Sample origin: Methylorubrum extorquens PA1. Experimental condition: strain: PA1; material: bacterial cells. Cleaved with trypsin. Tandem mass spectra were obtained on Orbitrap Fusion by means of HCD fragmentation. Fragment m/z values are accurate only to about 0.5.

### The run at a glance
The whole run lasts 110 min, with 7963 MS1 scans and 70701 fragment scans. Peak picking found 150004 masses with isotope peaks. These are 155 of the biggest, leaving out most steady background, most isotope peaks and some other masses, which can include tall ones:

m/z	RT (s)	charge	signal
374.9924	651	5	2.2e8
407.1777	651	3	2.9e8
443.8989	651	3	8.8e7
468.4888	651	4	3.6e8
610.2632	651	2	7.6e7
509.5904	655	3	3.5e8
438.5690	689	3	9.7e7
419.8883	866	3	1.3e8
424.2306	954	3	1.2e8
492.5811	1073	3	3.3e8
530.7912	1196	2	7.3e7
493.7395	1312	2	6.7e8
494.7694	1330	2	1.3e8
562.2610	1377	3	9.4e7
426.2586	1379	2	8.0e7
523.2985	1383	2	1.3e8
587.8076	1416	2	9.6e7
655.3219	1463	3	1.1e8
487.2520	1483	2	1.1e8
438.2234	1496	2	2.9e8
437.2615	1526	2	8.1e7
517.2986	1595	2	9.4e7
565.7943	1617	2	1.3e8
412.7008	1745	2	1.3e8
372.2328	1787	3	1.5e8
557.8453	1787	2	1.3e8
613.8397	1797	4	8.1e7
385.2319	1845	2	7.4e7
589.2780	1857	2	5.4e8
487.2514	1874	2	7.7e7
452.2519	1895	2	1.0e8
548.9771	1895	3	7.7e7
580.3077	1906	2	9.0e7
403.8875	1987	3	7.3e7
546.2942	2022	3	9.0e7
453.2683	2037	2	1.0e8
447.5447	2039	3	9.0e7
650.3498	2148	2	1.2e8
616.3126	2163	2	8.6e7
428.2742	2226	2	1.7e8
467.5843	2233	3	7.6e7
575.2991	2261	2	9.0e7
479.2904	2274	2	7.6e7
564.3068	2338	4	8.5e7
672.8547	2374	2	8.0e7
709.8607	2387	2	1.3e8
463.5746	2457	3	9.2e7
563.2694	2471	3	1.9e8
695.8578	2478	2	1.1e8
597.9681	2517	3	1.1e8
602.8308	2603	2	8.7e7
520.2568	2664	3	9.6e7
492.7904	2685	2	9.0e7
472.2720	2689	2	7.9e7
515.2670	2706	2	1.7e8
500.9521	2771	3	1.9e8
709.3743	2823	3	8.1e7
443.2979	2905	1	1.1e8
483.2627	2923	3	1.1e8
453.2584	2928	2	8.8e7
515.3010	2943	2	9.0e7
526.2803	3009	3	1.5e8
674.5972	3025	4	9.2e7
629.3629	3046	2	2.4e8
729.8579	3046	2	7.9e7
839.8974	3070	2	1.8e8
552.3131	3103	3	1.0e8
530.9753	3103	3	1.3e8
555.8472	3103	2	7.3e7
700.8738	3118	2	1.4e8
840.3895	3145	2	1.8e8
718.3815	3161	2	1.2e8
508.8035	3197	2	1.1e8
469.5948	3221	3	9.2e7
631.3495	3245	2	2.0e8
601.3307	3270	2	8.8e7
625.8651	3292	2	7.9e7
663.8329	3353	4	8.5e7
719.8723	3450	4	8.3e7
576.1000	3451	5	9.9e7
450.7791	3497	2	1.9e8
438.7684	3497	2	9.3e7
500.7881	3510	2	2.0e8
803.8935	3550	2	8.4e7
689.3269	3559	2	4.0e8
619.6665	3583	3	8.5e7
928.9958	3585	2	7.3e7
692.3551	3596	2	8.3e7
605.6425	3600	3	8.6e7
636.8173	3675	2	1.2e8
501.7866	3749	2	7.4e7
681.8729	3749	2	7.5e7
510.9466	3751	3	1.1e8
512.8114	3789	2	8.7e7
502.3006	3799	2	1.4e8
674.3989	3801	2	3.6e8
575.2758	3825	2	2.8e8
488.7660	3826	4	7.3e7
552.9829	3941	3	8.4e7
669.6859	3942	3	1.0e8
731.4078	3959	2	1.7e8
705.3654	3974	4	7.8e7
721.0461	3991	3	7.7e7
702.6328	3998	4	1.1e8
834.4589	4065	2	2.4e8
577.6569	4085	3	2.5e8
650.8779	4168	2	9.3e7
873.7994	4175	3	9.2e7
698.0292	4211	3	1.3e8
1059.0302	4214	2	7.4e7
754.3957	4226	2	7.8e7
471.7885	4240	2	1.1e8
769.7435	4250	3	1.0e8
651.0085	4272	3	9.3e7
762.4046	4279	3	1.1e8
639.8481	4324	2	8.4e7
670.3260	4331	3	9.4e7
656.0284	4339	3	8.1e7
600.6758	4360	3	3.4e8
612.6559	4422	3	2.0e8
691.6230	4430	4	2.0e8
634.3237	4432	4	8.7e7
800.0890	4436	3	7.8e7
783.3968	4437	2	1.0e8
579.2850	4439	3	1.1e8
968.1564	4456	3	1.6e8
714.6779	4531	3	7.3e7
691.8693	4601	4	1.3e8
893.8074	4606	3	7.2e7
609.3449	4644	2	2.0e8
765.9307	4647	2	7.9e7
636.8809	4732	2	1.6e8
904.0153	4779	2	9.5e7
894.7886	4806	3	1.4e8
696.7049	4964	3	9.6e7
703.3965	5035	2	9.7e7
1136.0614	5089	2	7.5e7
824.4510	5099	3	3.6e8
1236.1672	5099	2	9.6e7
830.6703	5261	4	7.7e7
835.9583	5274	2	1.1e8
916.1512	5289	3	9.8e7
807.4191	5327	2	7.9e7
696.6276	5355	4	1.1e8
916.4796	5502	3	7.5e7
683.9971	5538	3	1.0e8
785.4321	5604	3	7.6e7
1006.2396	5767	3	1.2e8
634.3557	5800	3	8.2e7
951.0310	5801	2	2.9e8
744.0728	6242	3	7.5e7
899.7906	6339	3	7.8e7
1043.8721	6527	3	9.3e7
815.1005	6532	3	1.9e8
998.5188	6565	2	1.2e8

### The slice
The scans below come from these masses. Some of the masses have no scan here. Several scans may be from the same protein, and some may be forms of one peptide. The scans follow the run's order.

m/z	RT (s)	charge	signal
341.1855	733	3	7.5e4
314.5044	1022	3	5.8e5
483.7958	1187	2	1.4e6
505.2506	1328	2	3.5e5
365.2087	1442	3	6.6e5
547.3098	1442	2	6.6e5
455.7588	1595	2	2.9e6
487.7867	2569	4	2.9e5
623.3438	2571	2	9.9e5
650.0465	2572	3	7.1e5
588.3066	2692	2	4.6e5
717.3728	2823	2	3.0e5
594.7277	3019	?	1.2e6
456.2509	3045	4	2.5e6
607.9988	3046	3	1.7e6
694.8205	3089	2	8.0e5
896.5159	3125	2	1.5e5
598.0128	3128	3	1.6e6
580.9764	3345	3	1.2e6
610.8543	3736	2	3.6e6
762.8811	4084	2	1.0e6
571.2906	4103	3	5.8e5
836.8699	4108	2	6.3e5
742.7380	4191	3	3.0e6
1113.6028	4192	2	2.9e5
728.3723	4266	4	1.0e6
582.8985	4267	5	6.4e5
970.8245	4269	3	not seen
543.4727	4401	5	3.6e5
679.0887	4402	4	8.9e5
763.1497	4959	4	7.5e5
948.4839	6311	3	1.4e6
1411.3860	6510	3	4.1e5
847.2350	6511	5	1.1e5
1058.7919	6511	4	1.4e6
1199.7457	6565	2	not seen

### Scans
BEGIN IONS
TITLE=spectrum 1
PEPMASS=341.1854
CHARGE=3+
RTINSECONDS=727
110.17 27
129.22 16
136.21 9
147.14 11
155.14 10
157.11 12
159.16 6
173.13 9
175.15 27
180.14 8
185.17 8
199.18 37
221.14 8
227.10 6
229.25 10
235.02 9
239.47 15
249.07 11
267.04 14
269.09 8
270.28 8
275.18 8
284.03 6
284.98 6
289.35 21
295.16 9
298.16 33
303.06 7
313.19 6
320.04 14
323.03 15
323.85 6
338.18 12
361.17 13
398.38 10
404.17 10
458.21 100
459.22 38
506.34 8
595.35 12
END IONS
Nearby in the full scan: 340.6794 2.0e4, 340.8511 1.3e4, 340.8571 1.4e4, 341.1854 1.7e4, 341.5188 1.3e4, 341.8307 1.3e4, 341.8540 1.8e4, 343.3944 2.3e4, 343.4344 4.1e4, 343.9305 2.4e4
Ion assignments: 175.15: y1, 361.17: y3, 458.21: y4, 595.35: y5, 398.38: y7²⁺, 227.10: b2, 157.11: y1-H2O, 199.18: a2, 270.28: a3, 298.16: b3 or y5²⁺, 110.17: Imm-H, 459.22: y4+i
Best match: LIAEHPGER
Reliability: confident, 99%
Next best: none close

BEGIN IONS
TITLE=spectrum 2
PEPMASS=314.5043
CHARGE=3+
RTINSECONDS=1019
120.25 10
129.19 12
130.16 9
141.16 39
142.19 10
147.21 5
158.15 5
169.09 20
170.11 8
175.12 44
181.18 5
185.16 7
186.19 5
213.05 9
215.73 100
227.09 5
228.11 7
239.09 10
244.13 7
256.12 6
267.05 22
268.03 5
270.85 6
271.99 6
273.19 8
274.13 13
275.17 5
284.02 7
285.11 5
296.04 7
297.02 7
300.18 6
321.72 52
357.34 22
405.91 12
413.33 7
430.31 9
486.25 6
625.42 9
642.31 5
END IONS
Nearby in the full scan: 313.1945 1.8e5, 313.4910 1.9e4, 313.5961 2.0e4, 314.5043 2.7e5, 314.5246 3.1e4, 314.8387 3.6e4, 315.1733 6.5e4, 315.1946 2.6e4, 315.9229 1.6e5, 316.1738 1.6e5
Ion assignments: 175.12: y1, 430.31: y3, 215.73: y3²⁺, 273.19: y4²⁺, 642.31: y5, 321.72: y5²⁺, 357.34: y6²⁺, 405.91: y7²⁺, 300.18: b3, 158.15: y1-NH3, 413.33: y3-NH3, 625.42: y5-NH3
Best match: MPAPDVRR
Reliability: confident, 99%
Next best: none close

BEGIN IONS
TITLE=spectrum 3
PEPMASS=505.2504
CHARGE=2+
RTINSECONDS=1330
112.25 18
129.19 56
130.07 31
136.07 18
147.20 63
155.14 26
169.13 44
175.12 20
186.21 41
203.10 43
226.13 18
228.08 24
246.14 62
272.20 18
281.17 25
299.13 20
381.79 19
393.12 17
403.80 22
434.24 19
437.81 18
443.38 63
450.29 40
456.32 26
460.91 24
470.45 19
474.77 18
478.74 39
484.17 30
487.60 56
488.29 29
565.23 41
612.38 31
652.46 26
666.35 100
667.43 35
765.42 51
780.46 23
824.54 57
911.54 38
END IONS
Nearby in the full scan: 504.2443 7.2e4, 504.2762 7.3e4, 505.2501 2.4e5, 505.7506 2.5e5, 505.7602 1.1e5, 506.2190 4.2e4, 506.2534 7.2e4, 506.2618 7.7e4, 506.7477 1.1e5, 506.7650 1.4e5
Ion assignments: 147.20: y1, 246.14: y2, 393.12: y3, 450.29: y4, 565.23: y5, 666.35: y6, 824.54: y8, 186.21: b2, 129.19: y1-H2O, 228.08: y2-H2O, 403.80: y8-H2O²⁺, 460.91: y9-H2O²⁺, 169.13: b2-NH3, 226.13: b3-NH3, 667.43: y6+i
Best match: ANGTTDGFVK
Reliability: confident, 99%
Next best: none close

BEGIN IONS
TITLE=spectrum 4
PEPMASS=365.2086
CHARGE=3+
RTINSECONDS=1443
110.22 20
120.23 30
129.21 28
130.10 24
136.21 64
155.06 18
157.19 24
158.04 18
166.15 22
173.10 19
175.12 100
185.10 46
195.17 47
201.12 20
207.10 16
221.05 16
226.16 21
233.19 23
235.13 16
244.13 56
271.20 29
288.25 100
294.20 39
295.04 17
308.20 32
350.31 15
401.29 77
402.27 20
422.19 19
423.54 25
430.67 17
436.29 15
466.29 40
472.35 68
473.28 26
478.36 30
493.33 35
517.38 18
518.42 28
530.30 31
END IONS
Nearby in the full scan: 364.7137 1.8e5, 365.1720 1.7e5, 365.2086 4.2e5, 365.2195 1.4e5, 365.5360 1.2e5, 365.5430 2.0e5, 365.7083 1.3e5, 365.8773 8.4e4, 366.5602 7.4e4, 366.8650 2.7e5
Ion assignments: 175.12: y1, 288.25: y2, 401.29: y3, 472.35: y4, 195.17: b2, 294.20: b3, 436.29: b5, 493.33: b6, 157.19: y1-H2O, 271.20: y2-NH3, 110.22: Imm-H, 402.27: y3+i, 473.28: y4+i
Best match: GHVAAGEALIR
Reliability: confident, 99%
Next best: none close

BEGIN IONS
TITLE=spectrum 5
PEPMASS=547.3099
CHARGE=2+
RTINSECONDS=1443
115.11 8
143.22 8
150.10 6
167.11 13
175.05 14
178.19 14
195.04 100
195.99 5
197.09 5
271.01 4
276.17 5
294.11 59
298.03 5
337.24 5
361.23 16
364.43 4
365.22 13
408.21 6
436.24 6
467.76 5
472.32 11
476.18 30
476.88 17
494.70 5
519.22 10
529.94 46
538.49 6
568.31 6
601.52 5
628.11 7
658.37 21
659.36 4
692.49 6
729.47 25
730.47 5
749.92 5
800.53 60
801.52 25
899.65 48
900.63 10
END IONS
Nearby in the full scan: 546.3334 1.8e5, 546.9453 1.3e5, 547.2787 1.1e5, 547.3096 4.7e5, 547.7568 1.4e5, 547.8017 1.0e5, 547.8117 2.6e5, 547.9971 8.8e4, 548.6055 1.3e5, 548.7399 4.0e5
The same neutral mass as scan 4, at another charge and at about the same time. The peaks in common include that scan's b2, b3, b5, y1 and y4.
Ion assignments: 175.05: y1, 472.32: y4, 658.37: y6, 729.47: y7, 800.53: y8, 899.65: y9, 519.22: y10²⁺, 195.04: b2, 294.11: b3, 365.22: b4, 436.24: b5, 276.17: b3-H2O, 476.18: b6-NH3, 167.11: a2, 337.24: a4, 408.21: a5, 538.49: precursor-H2O²⁺, 659.36: y6+i, 730.47: y7+i, 801.52: y8+i, 900.63: y9+i
Best match: GHVAAGEALIR
Reliability: confident, 99%
Next best: none close

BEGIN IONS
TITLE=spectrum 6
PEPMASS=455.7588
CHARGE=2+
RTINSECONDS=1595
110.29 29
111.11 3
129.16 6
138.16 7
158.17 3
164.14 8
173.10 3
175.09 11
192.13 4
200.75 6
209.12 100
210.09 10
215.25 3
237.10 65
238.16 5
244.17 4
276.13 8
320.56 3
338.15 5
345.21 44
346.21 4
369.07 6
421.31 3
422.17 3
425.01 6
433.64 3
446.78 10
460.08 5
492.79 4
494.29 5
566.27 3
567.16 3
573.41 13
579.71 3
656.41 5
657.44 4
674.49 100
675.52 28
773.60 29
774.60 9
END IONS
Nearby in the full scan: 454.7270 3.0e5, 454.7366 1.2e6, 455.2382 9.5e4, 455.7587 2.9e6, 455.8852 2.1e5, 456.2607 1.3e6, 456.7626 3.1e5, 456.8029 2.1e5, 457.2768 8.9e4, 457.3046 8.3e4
Ion assignments: 175.09: y1, 345.21: y3, 573.41: y5, 674.49: y6, 773.60: y7, 237.10: b2, 338.15: b3, 566.27: b5, 158.17: y1-NH3, 656.41: y6-H2O, 209.12: a2, 446.78: precursor-H2O²⁺, 675.52: y6+i, 774.60: y7+i
Best match: HVTLDGLR
Reliability: confident, 99%
Next best: none close

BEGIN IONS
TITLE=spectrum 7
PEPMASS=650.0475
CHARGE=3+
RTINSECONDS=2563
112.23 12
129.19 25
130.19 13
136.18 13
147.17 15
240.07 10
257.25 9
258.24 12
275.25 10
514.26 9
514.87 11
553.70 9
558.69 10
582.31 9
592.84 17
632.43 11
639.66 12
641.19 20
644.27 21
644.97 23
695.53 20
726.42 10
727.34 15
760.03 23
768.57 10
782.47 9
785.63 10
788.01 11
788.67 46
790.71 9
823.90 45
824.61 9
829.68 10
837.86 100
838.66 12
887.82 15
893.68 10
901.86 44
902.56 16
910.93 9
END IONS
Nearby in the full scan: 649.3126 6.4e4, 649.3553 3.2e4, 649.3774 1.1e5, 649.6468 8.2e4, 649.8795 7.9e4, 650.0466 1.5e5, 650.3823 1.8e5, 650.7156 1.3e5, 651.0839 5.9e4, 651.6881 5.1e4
Ion assignments: 147.17: y1, 275.25: y2, 641.19: y11²⁺, 790.71: y14²⁺, 782.47: b7, 553.70: b10²⁺, 695.53: b12²⁺, 788.01: b14²⁺, 837.86: b15²⁺, 901.86: b16²⁺, 257.25: y2-H2O, 258.24: y2-NH3, 727.34: y6-H2O, 644.27: precursor-H2O³⁺
Best match: RVILVSNAPRPWQGVQK
Reliability: confident, 99%
Next best: none close

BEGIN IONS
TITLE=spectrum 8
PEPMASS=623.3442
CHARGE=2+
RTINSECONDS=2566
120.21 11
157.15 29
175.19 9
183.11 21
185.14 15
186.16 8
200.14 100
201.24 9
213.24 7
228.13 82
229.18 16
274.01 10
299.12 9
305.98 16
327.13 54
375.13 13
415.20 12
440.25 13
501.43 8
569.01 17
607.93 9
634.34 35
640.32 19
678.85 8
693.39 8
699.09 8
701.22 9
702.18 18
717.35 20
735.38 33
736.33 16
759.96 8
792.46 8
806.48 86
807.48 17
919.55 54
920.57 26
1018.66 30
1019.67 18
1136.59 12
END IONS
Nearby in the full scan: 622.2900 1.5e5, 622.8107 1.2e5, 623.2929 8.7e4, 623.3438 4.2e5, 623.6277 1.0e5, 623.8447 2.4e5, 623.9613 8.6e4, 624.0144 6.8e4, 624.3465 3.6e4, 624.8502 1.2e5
Ion assignments: 175.19: y1, 375.13: y3, 634.34: y6, 735.38: y7, 806.48: y8, 919.55: y9, 1018.66: y10, 228.13: b2, 327.13: b3, 440.25: b4, 157.15: y1-H2O, 717.35: y7-H2O, 200.14: a2, 299.12: a3, 736.33: y7+i, 807.48: y8+i, 920.57: y9+i, 1019.67: y10+i
Best match: NIVIATGSDVTR
Reliability: confident, 99%
Next best: none close

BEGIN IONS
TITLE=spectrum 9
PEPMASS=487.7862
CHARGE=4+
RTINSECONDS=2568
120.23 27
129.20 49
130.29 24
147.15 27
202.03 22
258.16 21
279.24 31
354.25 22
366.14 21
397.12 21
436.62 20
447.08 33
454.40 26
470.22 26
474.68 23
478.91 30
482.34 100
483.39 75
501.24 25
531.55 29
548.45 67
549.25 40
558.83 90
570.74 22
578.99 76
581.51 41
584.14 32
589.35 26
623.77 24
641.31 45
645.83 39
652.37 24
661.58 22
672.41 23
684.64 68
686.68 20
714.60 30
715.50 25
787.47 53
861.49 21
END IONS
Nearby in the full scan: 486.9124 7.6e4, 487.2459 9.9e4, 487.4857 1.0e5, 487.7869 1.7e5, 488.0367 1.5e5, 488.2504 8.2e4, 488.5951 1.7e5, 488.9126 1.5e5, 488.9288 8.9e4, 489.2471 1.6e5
Ion assignments: 147.15: y1, 548.45: y9²⁺, 366.14: y9³⁺, 584.14: y10²⁺, 641.31: y11²⁺, 684.64: y12²⁺, 482.34: b4, 581.51: b5, 558.83: b15³⁺, 258.16: y2-NH3, 686.68: b12-H2O²⁺, 454.40: a4, 129.20: a1 or y1-H2O
Best match: RVILVSNAPRPWQGVQK
Reliability: confident, 99%
Next best: none close

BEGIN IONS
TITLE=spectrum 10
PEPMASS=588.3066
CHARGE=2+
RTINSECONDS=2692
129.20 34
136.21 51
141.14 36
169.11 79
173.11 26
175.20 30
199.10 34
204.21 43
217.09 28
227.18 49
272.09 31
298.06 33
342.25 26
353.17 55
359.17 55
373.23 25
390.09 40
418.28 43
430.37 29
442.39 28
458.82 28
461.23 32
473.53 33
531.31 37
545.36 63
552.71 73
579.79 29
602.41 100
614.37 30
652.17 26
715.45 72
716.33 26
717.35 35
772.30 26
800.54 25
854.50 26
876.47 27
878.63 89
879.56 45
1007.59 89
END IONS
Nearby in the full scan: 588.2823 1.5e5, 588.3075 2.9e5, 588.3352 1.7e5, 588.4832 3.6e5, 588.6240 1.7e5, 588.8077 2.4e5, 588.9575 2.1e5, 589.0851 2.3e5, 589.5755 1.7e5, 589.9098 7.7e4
Ion assignments: 175.20: y1, 418.28: y3, 531.31: y4, 602.41: y5, 715.45: y6, 878.63: y7, 1007.59: y8, 169.11: b2, 298.06: b3, 461.23: b4, 854.50: b8-H2O, 141.14: a2, 136.21: Imm-Y, 716.33: y6+i, 879.56: y7+i
Best match: APEYLAINER
Reliability: confident, 99%
Next best: none close

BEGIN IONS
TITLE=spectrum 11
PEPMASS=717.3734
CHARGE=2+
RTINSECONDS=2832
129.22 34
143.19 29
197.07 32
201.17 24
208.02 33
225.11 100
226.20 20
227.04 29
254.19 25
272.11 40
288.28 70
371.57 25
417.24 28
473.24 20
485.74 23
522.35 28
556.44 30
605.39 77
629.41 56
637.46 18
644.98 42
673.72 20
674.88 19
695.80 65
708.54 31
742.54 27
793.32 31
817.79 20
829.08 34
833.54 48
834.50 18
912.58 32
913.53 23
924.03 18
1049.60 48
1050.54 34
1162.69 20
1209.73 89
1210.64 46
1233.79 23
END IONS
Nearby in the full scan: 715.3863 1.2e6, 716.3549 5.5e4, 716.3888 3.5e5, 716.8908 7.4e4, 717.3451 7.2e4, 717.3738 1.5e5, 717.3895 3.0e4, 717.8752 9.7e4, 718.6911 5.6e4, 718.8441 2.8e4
Ion assignments: 288.28: y2, 629.41: y5, 742.54: y6, 912.58: y8, 1209.73: y11, 605.39: y11²⁺, 225.11: b2, 522.35: b5, 197.07: a2, 708.54: precursor-H2O²⁺, 913.53: y8+i, 1210.64: y11+i
Best match: SHPEAGLLPEDLR
Reliability: confident, 99%
Next best: none close

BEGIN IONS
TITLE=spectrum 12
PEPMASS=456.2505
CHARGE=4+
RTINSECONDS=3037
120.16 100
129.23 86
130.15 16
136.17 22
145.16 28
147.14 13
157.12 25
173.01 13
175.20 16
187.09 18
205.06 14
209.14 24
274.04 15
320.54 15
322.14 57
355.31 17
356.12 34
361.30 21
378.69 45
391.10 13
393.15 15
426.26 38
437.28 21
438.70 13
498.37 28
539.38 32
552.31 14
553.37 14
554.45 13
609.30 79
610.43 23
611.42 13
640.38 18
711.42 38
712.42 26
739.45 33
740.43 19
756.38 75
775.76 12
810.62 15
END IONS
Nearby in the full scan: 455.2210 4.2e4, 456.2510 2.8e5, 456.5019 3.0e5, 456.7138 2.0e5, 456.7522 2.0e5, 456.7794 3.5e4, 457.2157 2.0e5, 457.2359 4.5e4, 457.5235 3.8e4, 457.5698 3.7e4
Ion assignments: 147.14: y1, 355.31: y3, 426.26: y4, 539.38: y5, 610.43: y6, 810.62: y8, 145.16: b2, 274.04: b3, 640.38: b6, 129.23: y1-H2O, 356.12: b7²⁺ or y7²⁺, 711.42: y7 or b7
Best match: SGEPLRADSVVTAIAHAK
Reliability: confident, 99%
Next best: none close

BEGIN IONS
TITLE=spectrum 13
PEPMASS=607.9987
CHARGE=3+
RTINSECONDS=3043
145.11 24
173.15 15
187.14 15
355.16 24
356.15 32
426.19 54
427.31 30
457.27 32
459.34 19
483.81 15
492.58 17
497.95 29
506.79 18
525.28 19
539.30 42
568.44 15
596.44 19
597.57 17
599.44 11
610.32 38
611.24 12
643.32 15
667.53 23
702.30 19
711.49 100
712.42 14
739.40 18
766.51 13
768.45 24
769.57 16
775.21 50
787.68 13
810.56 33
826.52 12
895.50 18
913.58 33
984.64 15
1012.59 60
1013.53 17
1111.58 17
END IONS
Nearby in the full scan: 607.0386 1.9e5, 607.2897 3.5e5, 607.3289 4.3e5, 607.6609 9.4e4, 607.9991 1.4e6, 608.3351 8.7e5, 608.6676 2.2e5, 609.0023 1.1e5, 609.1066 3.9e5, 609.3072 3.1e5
The same neutral mass as scan 12, in a different charge state and at about the same time. Shared peaks include scan 12's b2, y3, y4, y5, y6 and y8.
Ion assignments: 355.16: y3, 426.19: y4, 539.30: y5, 610.32: y6, 810.56: y8, 775.21: y15²⁺, 145.11: b2, 826.52: b8, 913.58: b9, 457.27: b9²⁺, 1012.59: b10, 506.79: b10²⁺, 895.50: b9-H2O, 497.95: b10-H2O²⁺, 356.15: b7²⁺ or y7²⁺, 711.49: y7 or b7, 1111.58: b11 or y11, 611.24: y6+i, 1013.53: b10+i
Best match: SGEPLRADSVVTAIAHAK
Reliability: confident, 99%
Next best: none close

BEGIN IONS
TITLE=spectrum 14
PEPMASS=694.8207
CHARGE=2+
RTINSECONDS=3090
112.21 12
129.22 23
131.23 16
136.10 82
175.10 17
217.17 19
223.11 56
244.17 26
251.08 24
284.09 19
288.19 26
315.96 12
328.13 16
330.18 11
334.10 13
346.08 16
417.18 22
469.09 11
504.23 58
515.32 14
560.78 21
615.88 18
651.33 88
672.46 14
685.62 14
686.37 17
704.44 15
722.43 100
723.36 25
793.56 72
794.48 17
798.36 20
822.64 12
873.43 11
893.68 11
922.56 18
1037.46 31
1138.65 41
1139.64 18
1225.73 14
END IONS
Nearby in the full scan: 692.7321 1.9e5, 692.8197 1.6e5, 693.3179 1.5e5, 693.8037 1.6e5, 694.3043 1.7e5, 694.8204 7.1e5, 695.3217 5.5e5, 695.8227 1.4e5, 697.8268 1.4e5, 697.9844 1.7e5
Ion assignments: 175.10: y1, 288.19: y2, 417.18: y3, 504.23: y4, 651.33: y5, 722.43: y6, 793.56: y7, 922.56: y8, 1037.46: y9, 1138.65: y10, 251.08: b2, 704.44: y6-H2O, 560.78: y10-H2O²⁺, 334.10: b3-H2O, 223.11: a2, 685.62: precursor-H2O²⁺, 723.36: y6+i, 794.48: y7+i, 1139.64: y10+i
Best match: YSTDEAAFSEIR
Reliability: confident, 99%
Next best: none close

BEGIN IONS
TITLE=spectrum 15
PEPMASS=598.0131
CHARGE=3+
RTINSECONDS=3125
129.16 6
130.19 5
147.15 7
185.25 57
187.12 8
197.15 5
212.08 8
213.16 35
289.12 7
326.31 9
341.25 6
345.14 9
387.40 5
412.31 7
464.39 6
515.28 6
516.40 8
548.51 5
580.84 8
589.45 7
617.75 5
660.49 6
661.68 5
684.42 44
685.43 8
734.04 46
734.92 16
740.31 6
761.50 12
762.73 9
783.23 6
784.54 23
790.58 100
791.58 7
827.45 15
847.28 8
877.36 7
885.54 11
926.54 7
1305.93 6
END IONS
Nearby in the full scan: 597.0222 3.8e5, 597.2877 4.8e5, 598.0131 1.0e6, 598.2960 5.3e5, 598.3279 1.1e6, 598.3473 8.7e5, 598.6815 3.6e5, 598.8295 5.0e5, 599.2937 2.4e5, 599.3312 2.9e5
Compared with scan 9, the neutral mass is about 156.10 Da lighter. The peaks in common include scan 9's y1, y9²⁺ and y12²⁺. Shifted by that mass: that scan's b4 to 326.31 (b3 here).
Ion assignments: 147.15: y1, 548.51: y9²⁺, 684.42: y12²⁺, 734.04: y13²⁺, 790.58: y14²⁺, 847.28: y15²⁺, 213.16: b2, 326.31: b3, 617.75: b11²⁺, 129.16: y1-H2O, 515.28: b10-H2O²⁺, 185.25: a2
Best match: VILVSNAPRPWQGVQK
Reliability: fairly confident, 90%
Next best: none close

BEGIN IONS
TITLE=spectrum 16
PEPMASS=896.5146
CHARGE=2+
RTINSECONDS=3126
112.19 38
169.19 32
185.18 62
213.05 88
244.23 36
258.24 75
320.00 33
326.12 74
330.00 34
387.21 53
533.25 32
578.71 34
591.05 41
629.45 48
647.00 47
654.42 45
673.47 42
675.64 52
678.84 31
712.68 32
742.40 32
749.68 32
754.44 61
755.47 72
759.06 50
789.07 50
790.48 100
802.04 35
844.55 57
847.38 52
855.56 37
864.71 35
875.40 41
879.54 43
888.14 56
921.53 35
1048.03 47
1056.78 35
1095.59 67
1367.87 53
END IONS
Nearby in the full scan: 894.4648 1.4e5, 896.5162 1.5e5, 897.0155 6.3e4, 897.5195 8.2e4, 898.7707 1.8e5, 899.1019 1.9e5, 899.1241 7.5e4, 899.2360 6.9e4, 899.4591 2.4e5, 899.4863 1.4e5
Same neutral mass as scan 15, in a different charge state and at about the same time. The peaks in common include that scan's b2, b3 and y14²⁺.
Ion assignments: 1095.59: y9, 1367.87: y12, 790.48: y14²⁺, 213.05: b2, 326.12: b3, 185.18: a2
Best match: VILVSNAPRPWQGVQK
Reliability: fairly confident, 90%
Next best: none close

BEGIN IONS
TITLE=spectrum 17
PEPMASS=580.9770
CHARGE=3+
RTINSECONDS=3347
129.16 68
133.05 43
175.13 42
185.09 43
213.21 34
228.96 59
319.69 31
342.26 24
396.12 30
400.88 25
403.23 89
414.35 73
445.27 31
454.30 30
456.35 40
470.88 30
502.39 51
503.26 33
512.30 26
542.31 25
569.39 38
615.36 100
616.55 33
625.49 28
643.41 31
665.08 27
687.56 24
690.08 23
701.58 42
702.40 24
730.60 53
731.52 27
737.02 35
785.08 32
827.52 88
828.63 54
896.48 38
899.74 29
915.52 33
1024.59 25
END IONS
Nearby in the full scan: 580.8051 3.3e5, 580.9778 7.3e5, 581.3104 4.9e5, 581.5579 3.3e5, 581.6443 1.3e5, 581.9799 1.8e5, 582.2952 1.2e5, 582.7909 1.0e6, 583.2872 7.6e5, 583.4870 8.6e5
Ion assignments: 175.13: y1, 403.23: y3, 502.39: y4, 615.36: y5, 730.60: y6, 827.52: y7, 414.35: y7²⁺, 643.41: y11²⁺, 456.35: b4, 228.96: b4²⁺, 569.39: b5, 400.88: b7²⁺, 616.55: y5+i, 731.52: y6+i, 828.63: y7+i
Best match: KVPMIC[+57.0215]ANPDLVVER
Reliability: confident, 99%
Next best: none close

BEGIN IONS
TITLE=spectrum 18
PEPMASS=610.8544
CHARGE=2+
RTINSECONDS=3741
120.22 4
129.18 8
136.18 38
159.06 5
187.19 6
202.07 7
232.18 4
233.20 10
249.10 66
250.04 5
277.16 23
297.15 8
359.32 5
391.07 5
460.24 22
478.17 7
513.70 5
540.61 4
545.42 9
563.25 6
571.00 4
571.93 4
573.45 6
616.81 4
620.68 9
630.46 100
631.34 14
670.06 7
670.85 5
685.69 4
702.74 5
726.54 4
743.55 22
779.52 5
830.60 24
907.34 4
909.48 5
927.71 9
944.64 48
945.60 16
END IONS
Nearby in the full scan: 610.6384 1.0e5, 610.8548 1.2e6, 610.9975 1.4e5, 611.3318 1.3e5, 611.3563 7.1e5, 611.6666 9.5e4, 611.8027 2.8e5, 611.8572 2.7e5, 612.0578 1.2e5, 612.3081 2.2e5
Ion assignments: 359.32: y3, 630.46: y6, 743.55: y7, 830.60: y8, 944.64: y9, 277.16: b2, 478.17: b4, 726.54: y7-NH3, 460.24: b4-H2O, 249.10: a2, 136.18: Imm-Y, 945.60: y9+i
Best match: YINSIGLTLAR
Reliability: confident, 99%
Next best: none close

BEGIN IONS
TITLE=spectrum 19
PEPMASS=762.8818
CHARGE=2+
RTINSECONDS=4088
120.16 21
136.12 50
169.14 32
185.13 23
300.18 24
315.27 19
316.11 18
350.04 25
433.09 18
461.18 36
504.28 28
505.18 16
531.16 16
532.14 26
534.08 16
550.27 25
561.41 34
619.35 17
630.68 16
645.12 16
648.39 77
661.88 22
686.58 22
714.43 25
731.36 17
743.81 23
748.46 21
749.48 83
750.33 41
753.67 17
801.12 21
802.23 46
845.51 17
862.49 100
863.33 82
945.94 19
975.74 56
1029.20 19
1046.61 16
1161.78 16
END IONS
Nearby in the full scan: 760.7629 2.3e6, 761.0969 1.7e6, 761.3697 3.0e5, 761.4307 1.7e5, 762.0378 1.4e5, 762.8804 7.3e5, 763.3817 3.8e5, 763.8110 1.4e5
Ion assignments: 504.28: y4, 561.41: y5, 648.39: y6, 749.48: y7, 862.49: y8, 975.74: y9, 1046.61: y10, 1161.78: y11, 550.27: b5, 731.36: y7-H2O, 845.51: y8-NH3, 461.18: b4-H2O, 532.14: b5-H2O, 748.46: a7, 136.12: Imm-Y, 750.33: y7+i
Best match: EAYDAILTSGDLTR
Reliability: confident, 99%
Next best: none close

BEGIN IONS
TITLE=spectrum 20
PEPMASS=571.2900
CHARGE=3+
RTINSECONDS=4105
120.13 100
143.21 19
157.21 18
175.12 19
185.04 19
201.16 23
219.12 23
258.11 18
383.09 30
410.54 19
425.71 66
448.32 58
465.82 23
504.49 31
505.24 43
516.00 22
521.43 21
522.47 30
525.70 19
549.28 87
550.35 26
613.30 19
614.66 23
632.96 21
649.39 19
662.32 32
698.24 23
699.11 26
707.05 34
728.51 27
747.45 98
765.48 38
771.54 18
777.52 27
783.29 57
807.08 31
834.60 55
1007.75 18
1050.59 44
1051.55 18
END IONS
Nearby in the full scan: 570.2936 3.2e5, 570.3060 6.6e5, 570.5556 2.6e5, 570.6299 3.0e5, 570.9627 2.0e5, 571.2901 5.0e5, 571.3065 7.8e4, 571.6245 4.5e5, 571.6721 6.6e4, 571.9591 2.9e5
Ion assignments: 175.12: y1, 448.32: y3, 549.28: y4, 662.32: y5, 777.52: y6, 834.60: y7, 747.45: y12²⁺, 783.29: y13²⁺, 219.12: b2, 765.48: b6, 1050.59: b9, 525.70: b9²⁺, 632.96: b11²⁺, 157.21: y1-H2O, 201.16: b2-H2O, 505.24: b4-NH3, 120.13: Imm-F, 550.35: y4+i, 1051.55: b9+i
Best match: FAFRENLGDITWSR
Reliability: confident, 99%
Next best: none close

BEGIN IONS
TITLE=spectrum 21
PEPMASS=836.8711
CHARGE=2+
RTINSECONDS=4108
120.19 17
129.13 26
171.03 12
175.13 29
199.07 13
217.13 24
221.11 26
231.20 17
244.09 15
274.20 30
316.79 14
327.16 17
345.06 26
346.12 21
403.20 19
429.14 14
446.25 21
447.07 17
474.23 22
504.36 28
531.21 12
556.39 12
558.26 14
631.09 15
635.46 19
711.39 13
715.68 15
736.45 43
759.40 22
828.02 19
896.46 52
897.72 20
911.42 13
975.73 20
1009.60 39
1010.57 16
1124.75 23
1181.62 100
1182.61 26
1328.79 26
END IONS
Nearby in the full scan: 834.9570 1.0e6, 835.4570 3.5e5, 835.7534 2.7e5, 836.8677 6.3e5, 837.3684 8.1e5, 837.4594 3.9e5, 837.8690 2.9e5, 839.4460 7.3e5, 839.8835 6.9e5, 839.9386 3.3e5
Ion assignments: 175.13: y1, 274.20: y2, 403.20: y3, 504.36: y4, 635.46: y5, 736.45: y6, 896.46: y7, 1009.60: y8, 1124.75: y9, 1181.62: y10, 1328.79: y11, 715.68: y12²⁺, 129.13: b2, 244.09: b3, 345.06: b4, 327.16: b4-H2O, 474.23: b5-H2O, 531.21: b6-H2O, 759.40: b8-H2O, 828.02: precursor-H2O²⁺, 120.19: Imm-F, 1010.57: y8+i, 1182.61: y10+i
Best match: GADTFGDLC[+57.0215]TMTEVR
Reliability: confident, 99%
Next best: none close

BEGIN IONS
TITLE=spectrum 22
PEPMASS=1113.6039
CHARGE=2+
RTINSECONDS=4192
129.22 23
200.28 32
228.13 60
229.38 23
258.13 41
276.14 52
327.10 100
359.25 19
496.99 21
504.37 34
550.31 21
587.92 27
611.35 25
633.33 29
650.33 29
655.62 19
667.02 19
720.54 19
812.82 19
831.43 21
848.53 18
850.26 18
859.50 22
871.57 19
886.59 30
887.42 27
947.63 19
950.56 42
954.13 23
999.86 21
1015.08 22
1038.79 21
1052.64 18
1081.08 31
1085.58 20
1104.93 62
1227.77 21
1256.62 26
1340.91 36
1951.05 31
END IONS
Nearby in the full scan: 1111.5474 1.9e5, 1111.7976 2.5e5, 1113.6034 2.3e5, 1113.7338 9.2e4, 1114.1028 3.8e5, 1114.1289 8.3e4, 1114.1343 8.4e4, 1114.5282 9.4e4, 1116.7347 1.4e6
Ion assignments: 276.14: y2, 504.37: y4, 633.33: y5, 886.59: y8, 1256.62: y11, 950.56: y18²⁺, 228.13: b2, 327.10: b3, 871.57: b9, 1227.77: b12, 1340.91: b13, 1951.05: b19, 129.22: y1-H2O, 258.13: y2-H2O, 200.28: a2, 999.86: y19²⁺ or y9, 1104.93: precursor-H2O²⁺
Best match: NIVIATGSDVTRLPGVEIDEK
Reliability: fairly confident, 90%
Next best: none close

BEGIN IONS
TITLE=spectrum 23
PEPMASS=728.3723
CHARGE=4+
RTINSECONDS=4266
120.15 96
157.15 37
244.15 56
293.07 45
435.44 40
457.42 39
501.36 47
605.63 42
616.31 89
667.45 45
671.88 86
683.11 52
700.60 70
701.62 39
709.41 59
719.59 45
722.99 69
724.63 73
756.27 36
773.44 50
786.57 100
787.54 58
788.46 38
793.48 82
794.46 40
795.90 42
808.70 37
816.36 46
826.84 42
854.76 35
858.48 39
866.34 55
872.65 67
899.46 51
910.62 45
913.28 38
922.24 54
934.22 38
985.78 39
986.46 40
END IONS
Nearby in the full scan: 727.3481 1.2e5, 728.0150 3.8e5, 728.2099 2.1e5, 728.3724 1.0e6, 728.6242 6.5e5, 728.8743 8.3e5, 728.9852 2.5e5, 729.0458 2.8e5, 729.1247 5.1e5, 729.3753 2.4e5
Ion assignments: 244.15: y2, 501.36: y5, 616.31: y6, 786.57: y8, 899.46: y9, 700.60: y13²⁺, 986.46: y18²⁺, 793.48: b8, 756.27: b14²⁺, 157.15: a2, 120.15: Imm-F, 787.54: y8+i, 794.46: b8+i
Best match: ALLHASEAFEEANKHFSELGIDVGTPK
Reliability: fairly confident, 90%
Next best: none close

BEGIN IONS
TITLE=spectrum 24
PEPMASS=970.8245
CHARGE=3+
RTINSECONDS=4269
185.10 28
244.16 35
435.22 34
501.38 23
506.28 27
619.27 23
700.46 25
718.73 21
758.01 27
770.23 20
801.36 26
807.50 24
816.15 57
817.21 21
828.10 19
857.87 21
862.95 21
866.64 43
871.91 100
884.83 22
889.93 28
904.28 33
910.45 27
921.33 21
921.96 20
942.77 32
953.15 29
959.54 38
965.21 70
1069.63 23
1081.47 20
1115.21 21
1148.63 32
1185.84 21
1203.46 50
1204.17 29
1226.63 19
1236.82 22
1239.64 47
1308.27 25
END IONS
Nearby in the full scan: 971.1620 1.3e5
The same neutral mass as scan 23, at another charge and at about the same time. Recurring here: scan 23's y2, y5 and y13²⁺.
Ion assignments: 244.16: y2, 501.38: y5, 700.46: y13²⁺, 921.33: y17²⁺, 1203.46: y22²⁺, 871.91: y24³⁺, 185.10: b2, 435.22: b4, 506.28: b5, 1069.63: b10, 816.15: b15-H2O²⁺
Best match: ALLHASEAFEEANKHFSELGIDVGTPK
Reliability: fairly confident, 90%
Next best: none close

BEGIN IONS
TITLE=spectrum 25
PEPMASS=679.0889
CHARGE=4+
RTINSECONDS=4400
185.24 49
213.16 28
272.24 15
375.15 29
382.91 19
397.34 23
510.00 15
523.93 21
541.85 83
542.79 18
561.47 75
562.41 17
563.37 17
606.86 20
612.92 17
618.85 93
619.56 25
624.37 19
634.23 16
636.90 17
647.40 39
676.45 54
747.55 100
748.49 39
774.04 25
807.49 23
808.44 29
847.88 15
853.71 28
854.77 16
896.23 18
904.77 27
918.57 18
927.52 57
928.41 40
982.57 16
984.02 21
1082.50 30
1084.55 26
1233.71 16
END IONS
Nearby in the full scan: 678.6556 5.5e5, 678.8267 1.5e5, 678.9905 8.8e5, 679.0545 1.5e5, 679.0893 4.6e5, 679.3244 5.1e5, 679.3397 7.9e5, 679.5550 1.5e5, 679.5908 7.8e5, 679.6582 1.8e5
Ion assignments: 375.15: y3, 561.47: y4, 676.45: y5, 747.55: y6, 904.77: y16²⁺, 982.57: y18²⁺, 807.49: b8, 523.93: b15³⁺, 927.52: b18²⁺, 618.85: b18³⁺, 984.02: b19²⁺, 918.57: b18-H2O²⁺, 562.41: y4+i, 748.49: y6+i
Best match: GIHAEELGVTAEHHSLGDIADWLSR
Reliability: fairly confident, 90%
Next best: none close

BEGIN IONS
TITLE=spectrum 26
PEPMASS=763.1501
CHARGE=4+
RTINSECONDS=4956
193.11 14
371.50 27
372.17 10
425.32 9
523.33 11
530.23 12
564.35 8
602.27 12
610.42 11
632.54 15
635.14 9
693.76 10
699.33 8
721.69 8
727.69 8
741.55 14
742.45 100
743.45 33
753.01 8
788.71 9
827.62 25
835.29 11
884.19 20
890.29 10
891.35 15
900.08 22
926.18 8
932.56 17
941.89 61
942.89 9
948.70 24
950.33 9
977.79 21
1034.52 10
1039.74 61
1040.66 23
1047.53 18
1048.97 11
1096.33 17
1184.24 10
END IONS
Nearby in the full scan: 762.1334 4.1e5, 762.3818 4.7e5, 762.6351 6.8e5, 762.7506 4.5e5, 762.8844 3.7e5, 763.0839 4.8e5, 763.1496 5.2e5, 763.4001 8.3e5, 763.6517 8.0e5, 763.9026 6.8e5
Ion assignments: 742.45: y7, 727.69: y14²⁺, 741.55: b13²⁺, 941.89: b17²⁺, 932.56: b17-H2O²⁺, 1039.74: b19-H2O²⁺, 1096.33: b20-H2O²⁺, 372.17: a3, 827.62: b15²⁺ or y23³⁺, 884.19: b16²⁺ or y25³⁺, 743.45: y7+i
Best match: VYHLGPERDAPVFDGLDLTLVPAAEAQR
Reliability: fairly confident, 90%
Next best: none close

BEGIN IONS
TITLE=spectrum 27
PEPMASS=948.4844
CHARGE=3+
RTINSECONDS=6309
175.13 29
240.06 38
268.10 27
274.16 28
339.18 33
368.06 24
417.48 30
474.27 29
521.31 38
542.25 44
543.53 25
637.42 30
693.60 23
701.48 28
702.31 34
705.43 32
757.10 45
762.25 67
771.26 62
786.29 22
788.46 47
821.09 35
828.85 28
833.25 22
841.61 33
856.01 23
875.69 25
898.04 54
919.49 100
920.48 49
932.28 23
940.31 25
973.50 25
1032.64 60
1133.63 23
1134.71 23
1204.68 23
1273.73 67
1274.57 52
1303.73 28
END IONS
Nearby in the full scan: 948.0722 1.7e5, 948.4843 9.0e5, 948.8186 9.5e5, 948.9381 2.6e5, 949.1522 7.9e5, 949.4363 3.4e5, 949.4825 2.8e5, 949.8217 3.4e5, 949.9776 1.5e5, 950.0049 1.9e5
Ion assignments: 175.13: y1, 474.27: y4, 701.48: y6, 788.46: y7, 919.49: y8, 1032.64: y9, 1133.63: y10, 1204.68: y11, 1303.73: y12, 786.29: y15²⁺, 274.16: b2, 1273.73: b10, 637.42: b10²⁺, 771.26: b13²⁺, 856.01: b15²⁺, 705.43: b12-H2O²⁺, 920.48: y8+i, 1274.57: b10+i
Best match: SWQEDERLTQPGLVATIMSNLGLER
Reliability: confident, 99%
Next best: none close

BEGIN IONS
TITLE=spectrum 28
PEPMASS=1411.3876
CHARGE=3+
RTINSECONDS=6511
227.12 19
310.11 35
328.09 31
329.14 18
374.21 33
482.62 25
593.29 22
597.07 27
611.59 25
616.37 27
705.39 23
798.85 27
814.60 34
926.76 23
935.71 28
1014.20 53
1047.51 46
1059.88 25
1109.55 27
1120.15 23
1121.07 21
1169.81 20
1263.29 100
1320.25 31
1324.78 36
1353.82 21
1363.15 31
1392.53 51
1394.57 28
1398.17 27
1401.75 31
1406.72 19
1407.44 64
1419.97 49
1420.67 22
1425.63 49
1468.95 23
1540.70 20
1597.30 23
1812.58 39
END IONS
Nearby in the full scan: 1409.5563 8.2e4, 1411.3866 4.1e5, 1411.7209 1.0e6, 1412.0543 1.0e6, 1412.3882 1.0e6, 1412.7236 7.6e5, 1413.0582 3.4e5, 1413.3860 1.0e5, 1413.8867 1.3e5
Ion assignments: 374.21: y3, 814.60: y7, 1014.20: y19²⁺, 1120.15: y21²⁺, 1363.15: y26²⁺, 1468.95: y28²⁺, 1597.30: y31²⁺, 611.59: b6, 1353.82: y26-H2O²⁺, 593.29: b6-H2O, 798.85: y15²⁺ or b15²⁺
Best match: VAPETLWELGAEVISIGVEPDGFNINHDVGSTAPETLVQK
Reliability: fairly confident, 90%
Next best: none close

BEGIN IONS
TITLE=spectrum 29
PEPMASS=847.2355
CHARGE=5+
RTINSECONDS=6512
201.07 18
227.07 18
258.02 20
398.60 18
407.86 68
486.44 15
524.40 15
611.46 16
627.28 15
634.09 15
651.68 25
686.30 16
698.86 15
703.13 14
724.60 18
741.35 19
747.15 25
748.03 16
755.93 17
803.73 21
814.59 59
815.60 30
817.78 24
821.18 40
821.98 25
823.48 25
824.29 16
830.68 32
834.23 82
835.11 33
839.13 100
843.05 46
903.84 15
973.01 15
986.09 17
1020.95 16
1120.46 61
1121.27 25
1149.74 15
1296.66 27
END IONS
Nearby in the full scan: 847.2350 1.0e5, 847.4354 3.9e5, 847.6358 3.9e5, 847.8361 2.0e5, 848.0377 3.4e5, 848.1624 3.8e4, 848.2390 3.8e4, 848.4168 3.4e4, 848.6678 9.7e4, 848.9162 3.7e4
The same neutral mass as scan 28, at another charge and at about the same time. Recurring here: scan 28's b6, y7 and y21²⁺.
Ion assignments: 814.59: y7, 407.86: y7²⁺, 1120.46: y21²⁺, 747.15: y21³⁺, 611.46: b6, 1296.66: b12, 1149.74: b11-H2O, 741.35: y14²⁺ or y21-H2O³⁺, 815.60: y7+i
Best match: VAPETLWELGAEVISIGVEPDGFNINHDVGSTAPETLVQK
Reliability: tentative, 60%
Next best: something unlisted [tentative, 40%]

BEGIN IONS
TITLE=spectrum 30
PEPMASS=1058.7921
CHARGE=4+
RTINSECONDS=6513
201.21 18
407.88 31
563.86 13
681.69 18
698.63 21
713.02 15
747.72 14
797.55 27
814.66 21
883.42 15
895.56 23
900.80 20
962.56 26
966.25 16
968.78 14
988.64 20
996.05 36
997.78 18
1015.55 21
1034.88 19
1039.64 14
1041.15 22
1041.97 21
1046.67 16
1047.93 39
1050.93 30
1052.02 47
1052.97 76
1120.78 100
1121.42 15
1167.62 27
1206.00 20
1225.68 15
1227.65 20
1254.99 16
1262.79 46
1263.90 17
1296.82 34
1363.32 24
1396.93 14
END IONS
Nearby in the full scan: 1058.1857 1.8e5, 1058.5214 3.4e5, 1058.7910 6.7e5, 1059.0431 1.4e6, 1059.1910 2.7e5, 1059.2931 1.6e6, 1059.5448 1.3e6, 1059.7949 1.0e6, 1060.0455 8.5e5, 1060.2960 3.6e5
Ion assignments: 814.66: y7, 407.88: y7²⁺, 797.55: b7, 1039.64: b9, 1167.62: b11, 1296.82: b12, 698.63: b13²⁺, 997.78: b19²⁺, 1206.00: b23²⁺, 968.78: y9-H2O, 1262.79: y24²⁺ or b24²⁺
Best match: VAPETLWELGAEVISIGVEPDGFNINHDVGSTAPETLVQK
Reliability: tentative, 60%
Next best: something unlisted [tentative, 40%]

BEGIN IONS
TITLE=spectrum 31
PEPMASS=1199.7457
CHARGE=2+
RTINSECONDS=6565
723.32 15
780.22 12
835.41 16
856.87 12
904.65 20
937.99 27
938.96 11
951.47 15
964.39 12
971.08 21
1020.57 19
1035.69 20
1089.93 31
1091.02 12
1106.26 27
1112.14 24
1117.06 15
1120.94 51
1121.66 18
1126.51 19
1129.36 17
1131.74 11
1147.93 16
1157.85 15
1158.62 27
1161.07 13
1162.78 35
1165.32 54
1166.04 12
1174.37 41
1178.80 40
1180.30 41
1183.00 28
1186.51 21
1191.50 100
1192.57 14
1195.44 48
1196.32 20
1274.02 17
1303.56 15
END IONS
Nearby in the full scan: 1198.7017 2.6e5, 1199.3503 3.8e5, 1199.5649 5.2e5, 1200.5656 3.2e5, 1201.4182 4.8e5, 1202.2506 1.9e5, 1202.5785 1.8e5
Ion assignments: nothing assigned
Best match: unidentified

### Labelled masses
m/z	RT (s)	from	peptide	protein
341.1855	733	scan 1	LIAEHPGER	TIGR01459 family HAD-type hydrolase (A0AAX3WJP2)
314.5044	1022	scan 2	MPAPDVRR	TIGR01459 family HAD-type hydrolase (A0AAX3WJP2)
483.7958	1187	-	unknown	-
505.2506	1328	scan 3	ANGTTDGFVK	Dihydrolipoyl dehydrogenase (A0AAX3WJM0)
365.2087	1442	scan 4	GHVAAGEALIR	TIGR01459 family HAD-type hydrolase (A0AAX3WJP2)
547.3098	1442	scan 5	GHVAAGEALIR	TIGR01459 family HAD-type hydrolase (A0AAX3WJP2)
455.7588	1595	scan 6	HVTLDGLR	glmM
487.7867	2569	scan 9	RVILVSNAPRPWQGVQK	TIGR01459 family HAD-type hydrolase (A0AAX3WJP2)
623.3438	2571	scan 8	NIVIATGSDVTR	Dihydrolipoyl dehydrogenase (A0AAX3WJM0)
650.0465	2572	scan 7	RVILVSNAPRPWQGVQK	TIGR01459 family HAD-type hydrolase (A0AAX3WJP2)
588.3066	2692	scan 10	APEYLAINER	Glutathione S-transferase N-terminal domain-containing protein (A0AAX3WF85)
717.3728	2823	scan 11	SHPEAGLLPEDLR	Glutathione S-transferase N-terminal domain-containing protein (A0AAX3WF85)
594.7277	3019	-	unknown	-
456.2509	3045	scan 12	SGEPLRADSVVTAIAHAK	glmM
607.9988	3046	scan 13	SGEPLRADSVVTAIAHAK	glmM
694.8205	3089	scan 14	YSTDEAAFSEIR	Glutathione S-transferase N-terminal domain-containing protein (A0AAX3WF85)
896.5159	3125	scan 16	VILVSNAPRPWQGVQK	TIGR01459 family HAD-type hydrolase (A0AAX3WJP2)
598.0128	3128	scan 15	VILVSNAPRPWQGVQK	TIGR01459 family HAD-type hydrolase (A0AAX3WJP2)
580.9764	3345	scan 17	KVPMIC[+57.0215]ANPDLVVER	TIGR01459 family HAD-type hydrolase (A0AAX3WJP2)
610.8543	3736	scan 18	YINSIGLTLAR	glmM
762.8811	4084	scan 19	EAYDAILTSGDLTR	TIGR01459 family HAD-type hydrolase (A0AAX3WJP2)
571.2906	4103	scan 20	FAFRENLGDITWSR	DUF2218 domain-containing protein (A0AAX3WB42)
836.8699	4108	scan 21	GADTFGDLC[+57.0215]TMTEVR	Glutathione S-transferase N-terminal domain-containing protein (A0AAX3WF85)
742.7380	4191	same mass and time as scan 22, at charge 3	NIVIATGSDVTRLPGVEIDEK	Dihydrolipoyl dehydrogenase (A0AAX3WJM0)
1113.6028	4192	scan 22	NIVIATGSDVTRLPGVEIDEK	Dihydrolipoyl dehydrogenase (A0AAX3WJM0)
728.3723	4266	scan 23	ALLHASEAFEEANKHFSELGIDVGTPK	Dihydrolipoyl dehydrogenase (A0AAX3WJM0)
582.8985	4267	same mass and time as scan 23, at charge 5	ALLHASEAFEEANKHFSELGIDVGTPK	Dihydrolipoyl dehydrogenase (A0AAX3WJM0)
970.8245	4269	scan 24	ALLHASEAFEEANKHFSELGIDVGTPK	Dihydrolipoyl dehydrogenase (A0AAX3WJM0)
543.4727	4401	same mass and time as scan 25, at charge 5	GIHAEELGVTAEHHSLGDIADWLSR	TIGR01459 family HAD-type hydrolase (A0AAX3WJP2)
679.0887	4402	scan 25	GIHAEELGVTAEHHSLGDIADWLSR	TIGR01459 family HAD-type hydrolase (A0AAX3WJP2)
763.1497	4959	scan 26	VYHLGPERDAPVFDGLDLTLVPAAEAQR	TIGR01459 family HAD-type hydrolase (A0AAX3WJP2)
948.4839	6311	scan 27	SWQEDERLTQPGLVATIMSNLGLER	glmM
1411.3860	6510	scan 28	VAPETLWELGAEVISIGVEPDGFNINHDVGSTAPETLVQK	glmM
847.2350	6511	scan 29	VAPETLWELGAEVISIGVEPDGFNINHDVGSTAPETLVQK (uncertain)	glmM, if the peptide is right
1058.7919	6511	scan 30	VAPETLWELGAEVISIGVEPDGFNINHDVGSTAPETLVQK (uncertain)	glmM, if the peptide is right
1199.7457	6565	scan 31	unknown	-

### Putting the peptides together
- Scans 1, 2, 4, 5, 7, 9, 15, 16, 17, 19, 25 and 26: 9 peptides of TIGR01459 family HAD-type hydrolase (KEC54_08670, A0AAX3WJP2, Methylorubrum extorquens). These scans cover residues 36-46, 57-73, 83-96, 98-134, 162-176, 222-229 and 257-281 of its 295 residues.
- Scans 3, 8, 22, 23 and 24: 4 peptides of Dihydrolipoyl dehydrogenase (KEC54_09445, A0AAX3WJM0, Methylorubrum extorquens). These scans cover residues 51-77, 138-158 and 390-399 of its 467 residues.
- Scans 6, 12, 13, 18, 27 and 28: 5 peptides of Phosphoglucosamine mutase (glmM, A9W9G7, Methylorubrum extorquens). These scans cover residues 169-176, 189-228, 269-304 and 381-398 of its 446 residues. Scans 29 and 30 may belong here too.
- Scans 10, 11, 14 and 21: 4 peptides of Glutathione S-transferase N-terminal domain-containing protein (KEC54_27835, A0AAX3WF85, Methylorubrum extorquens). These scans cover residues 42-51, 77-89, 118-129 and 132-146 of its 214 residues.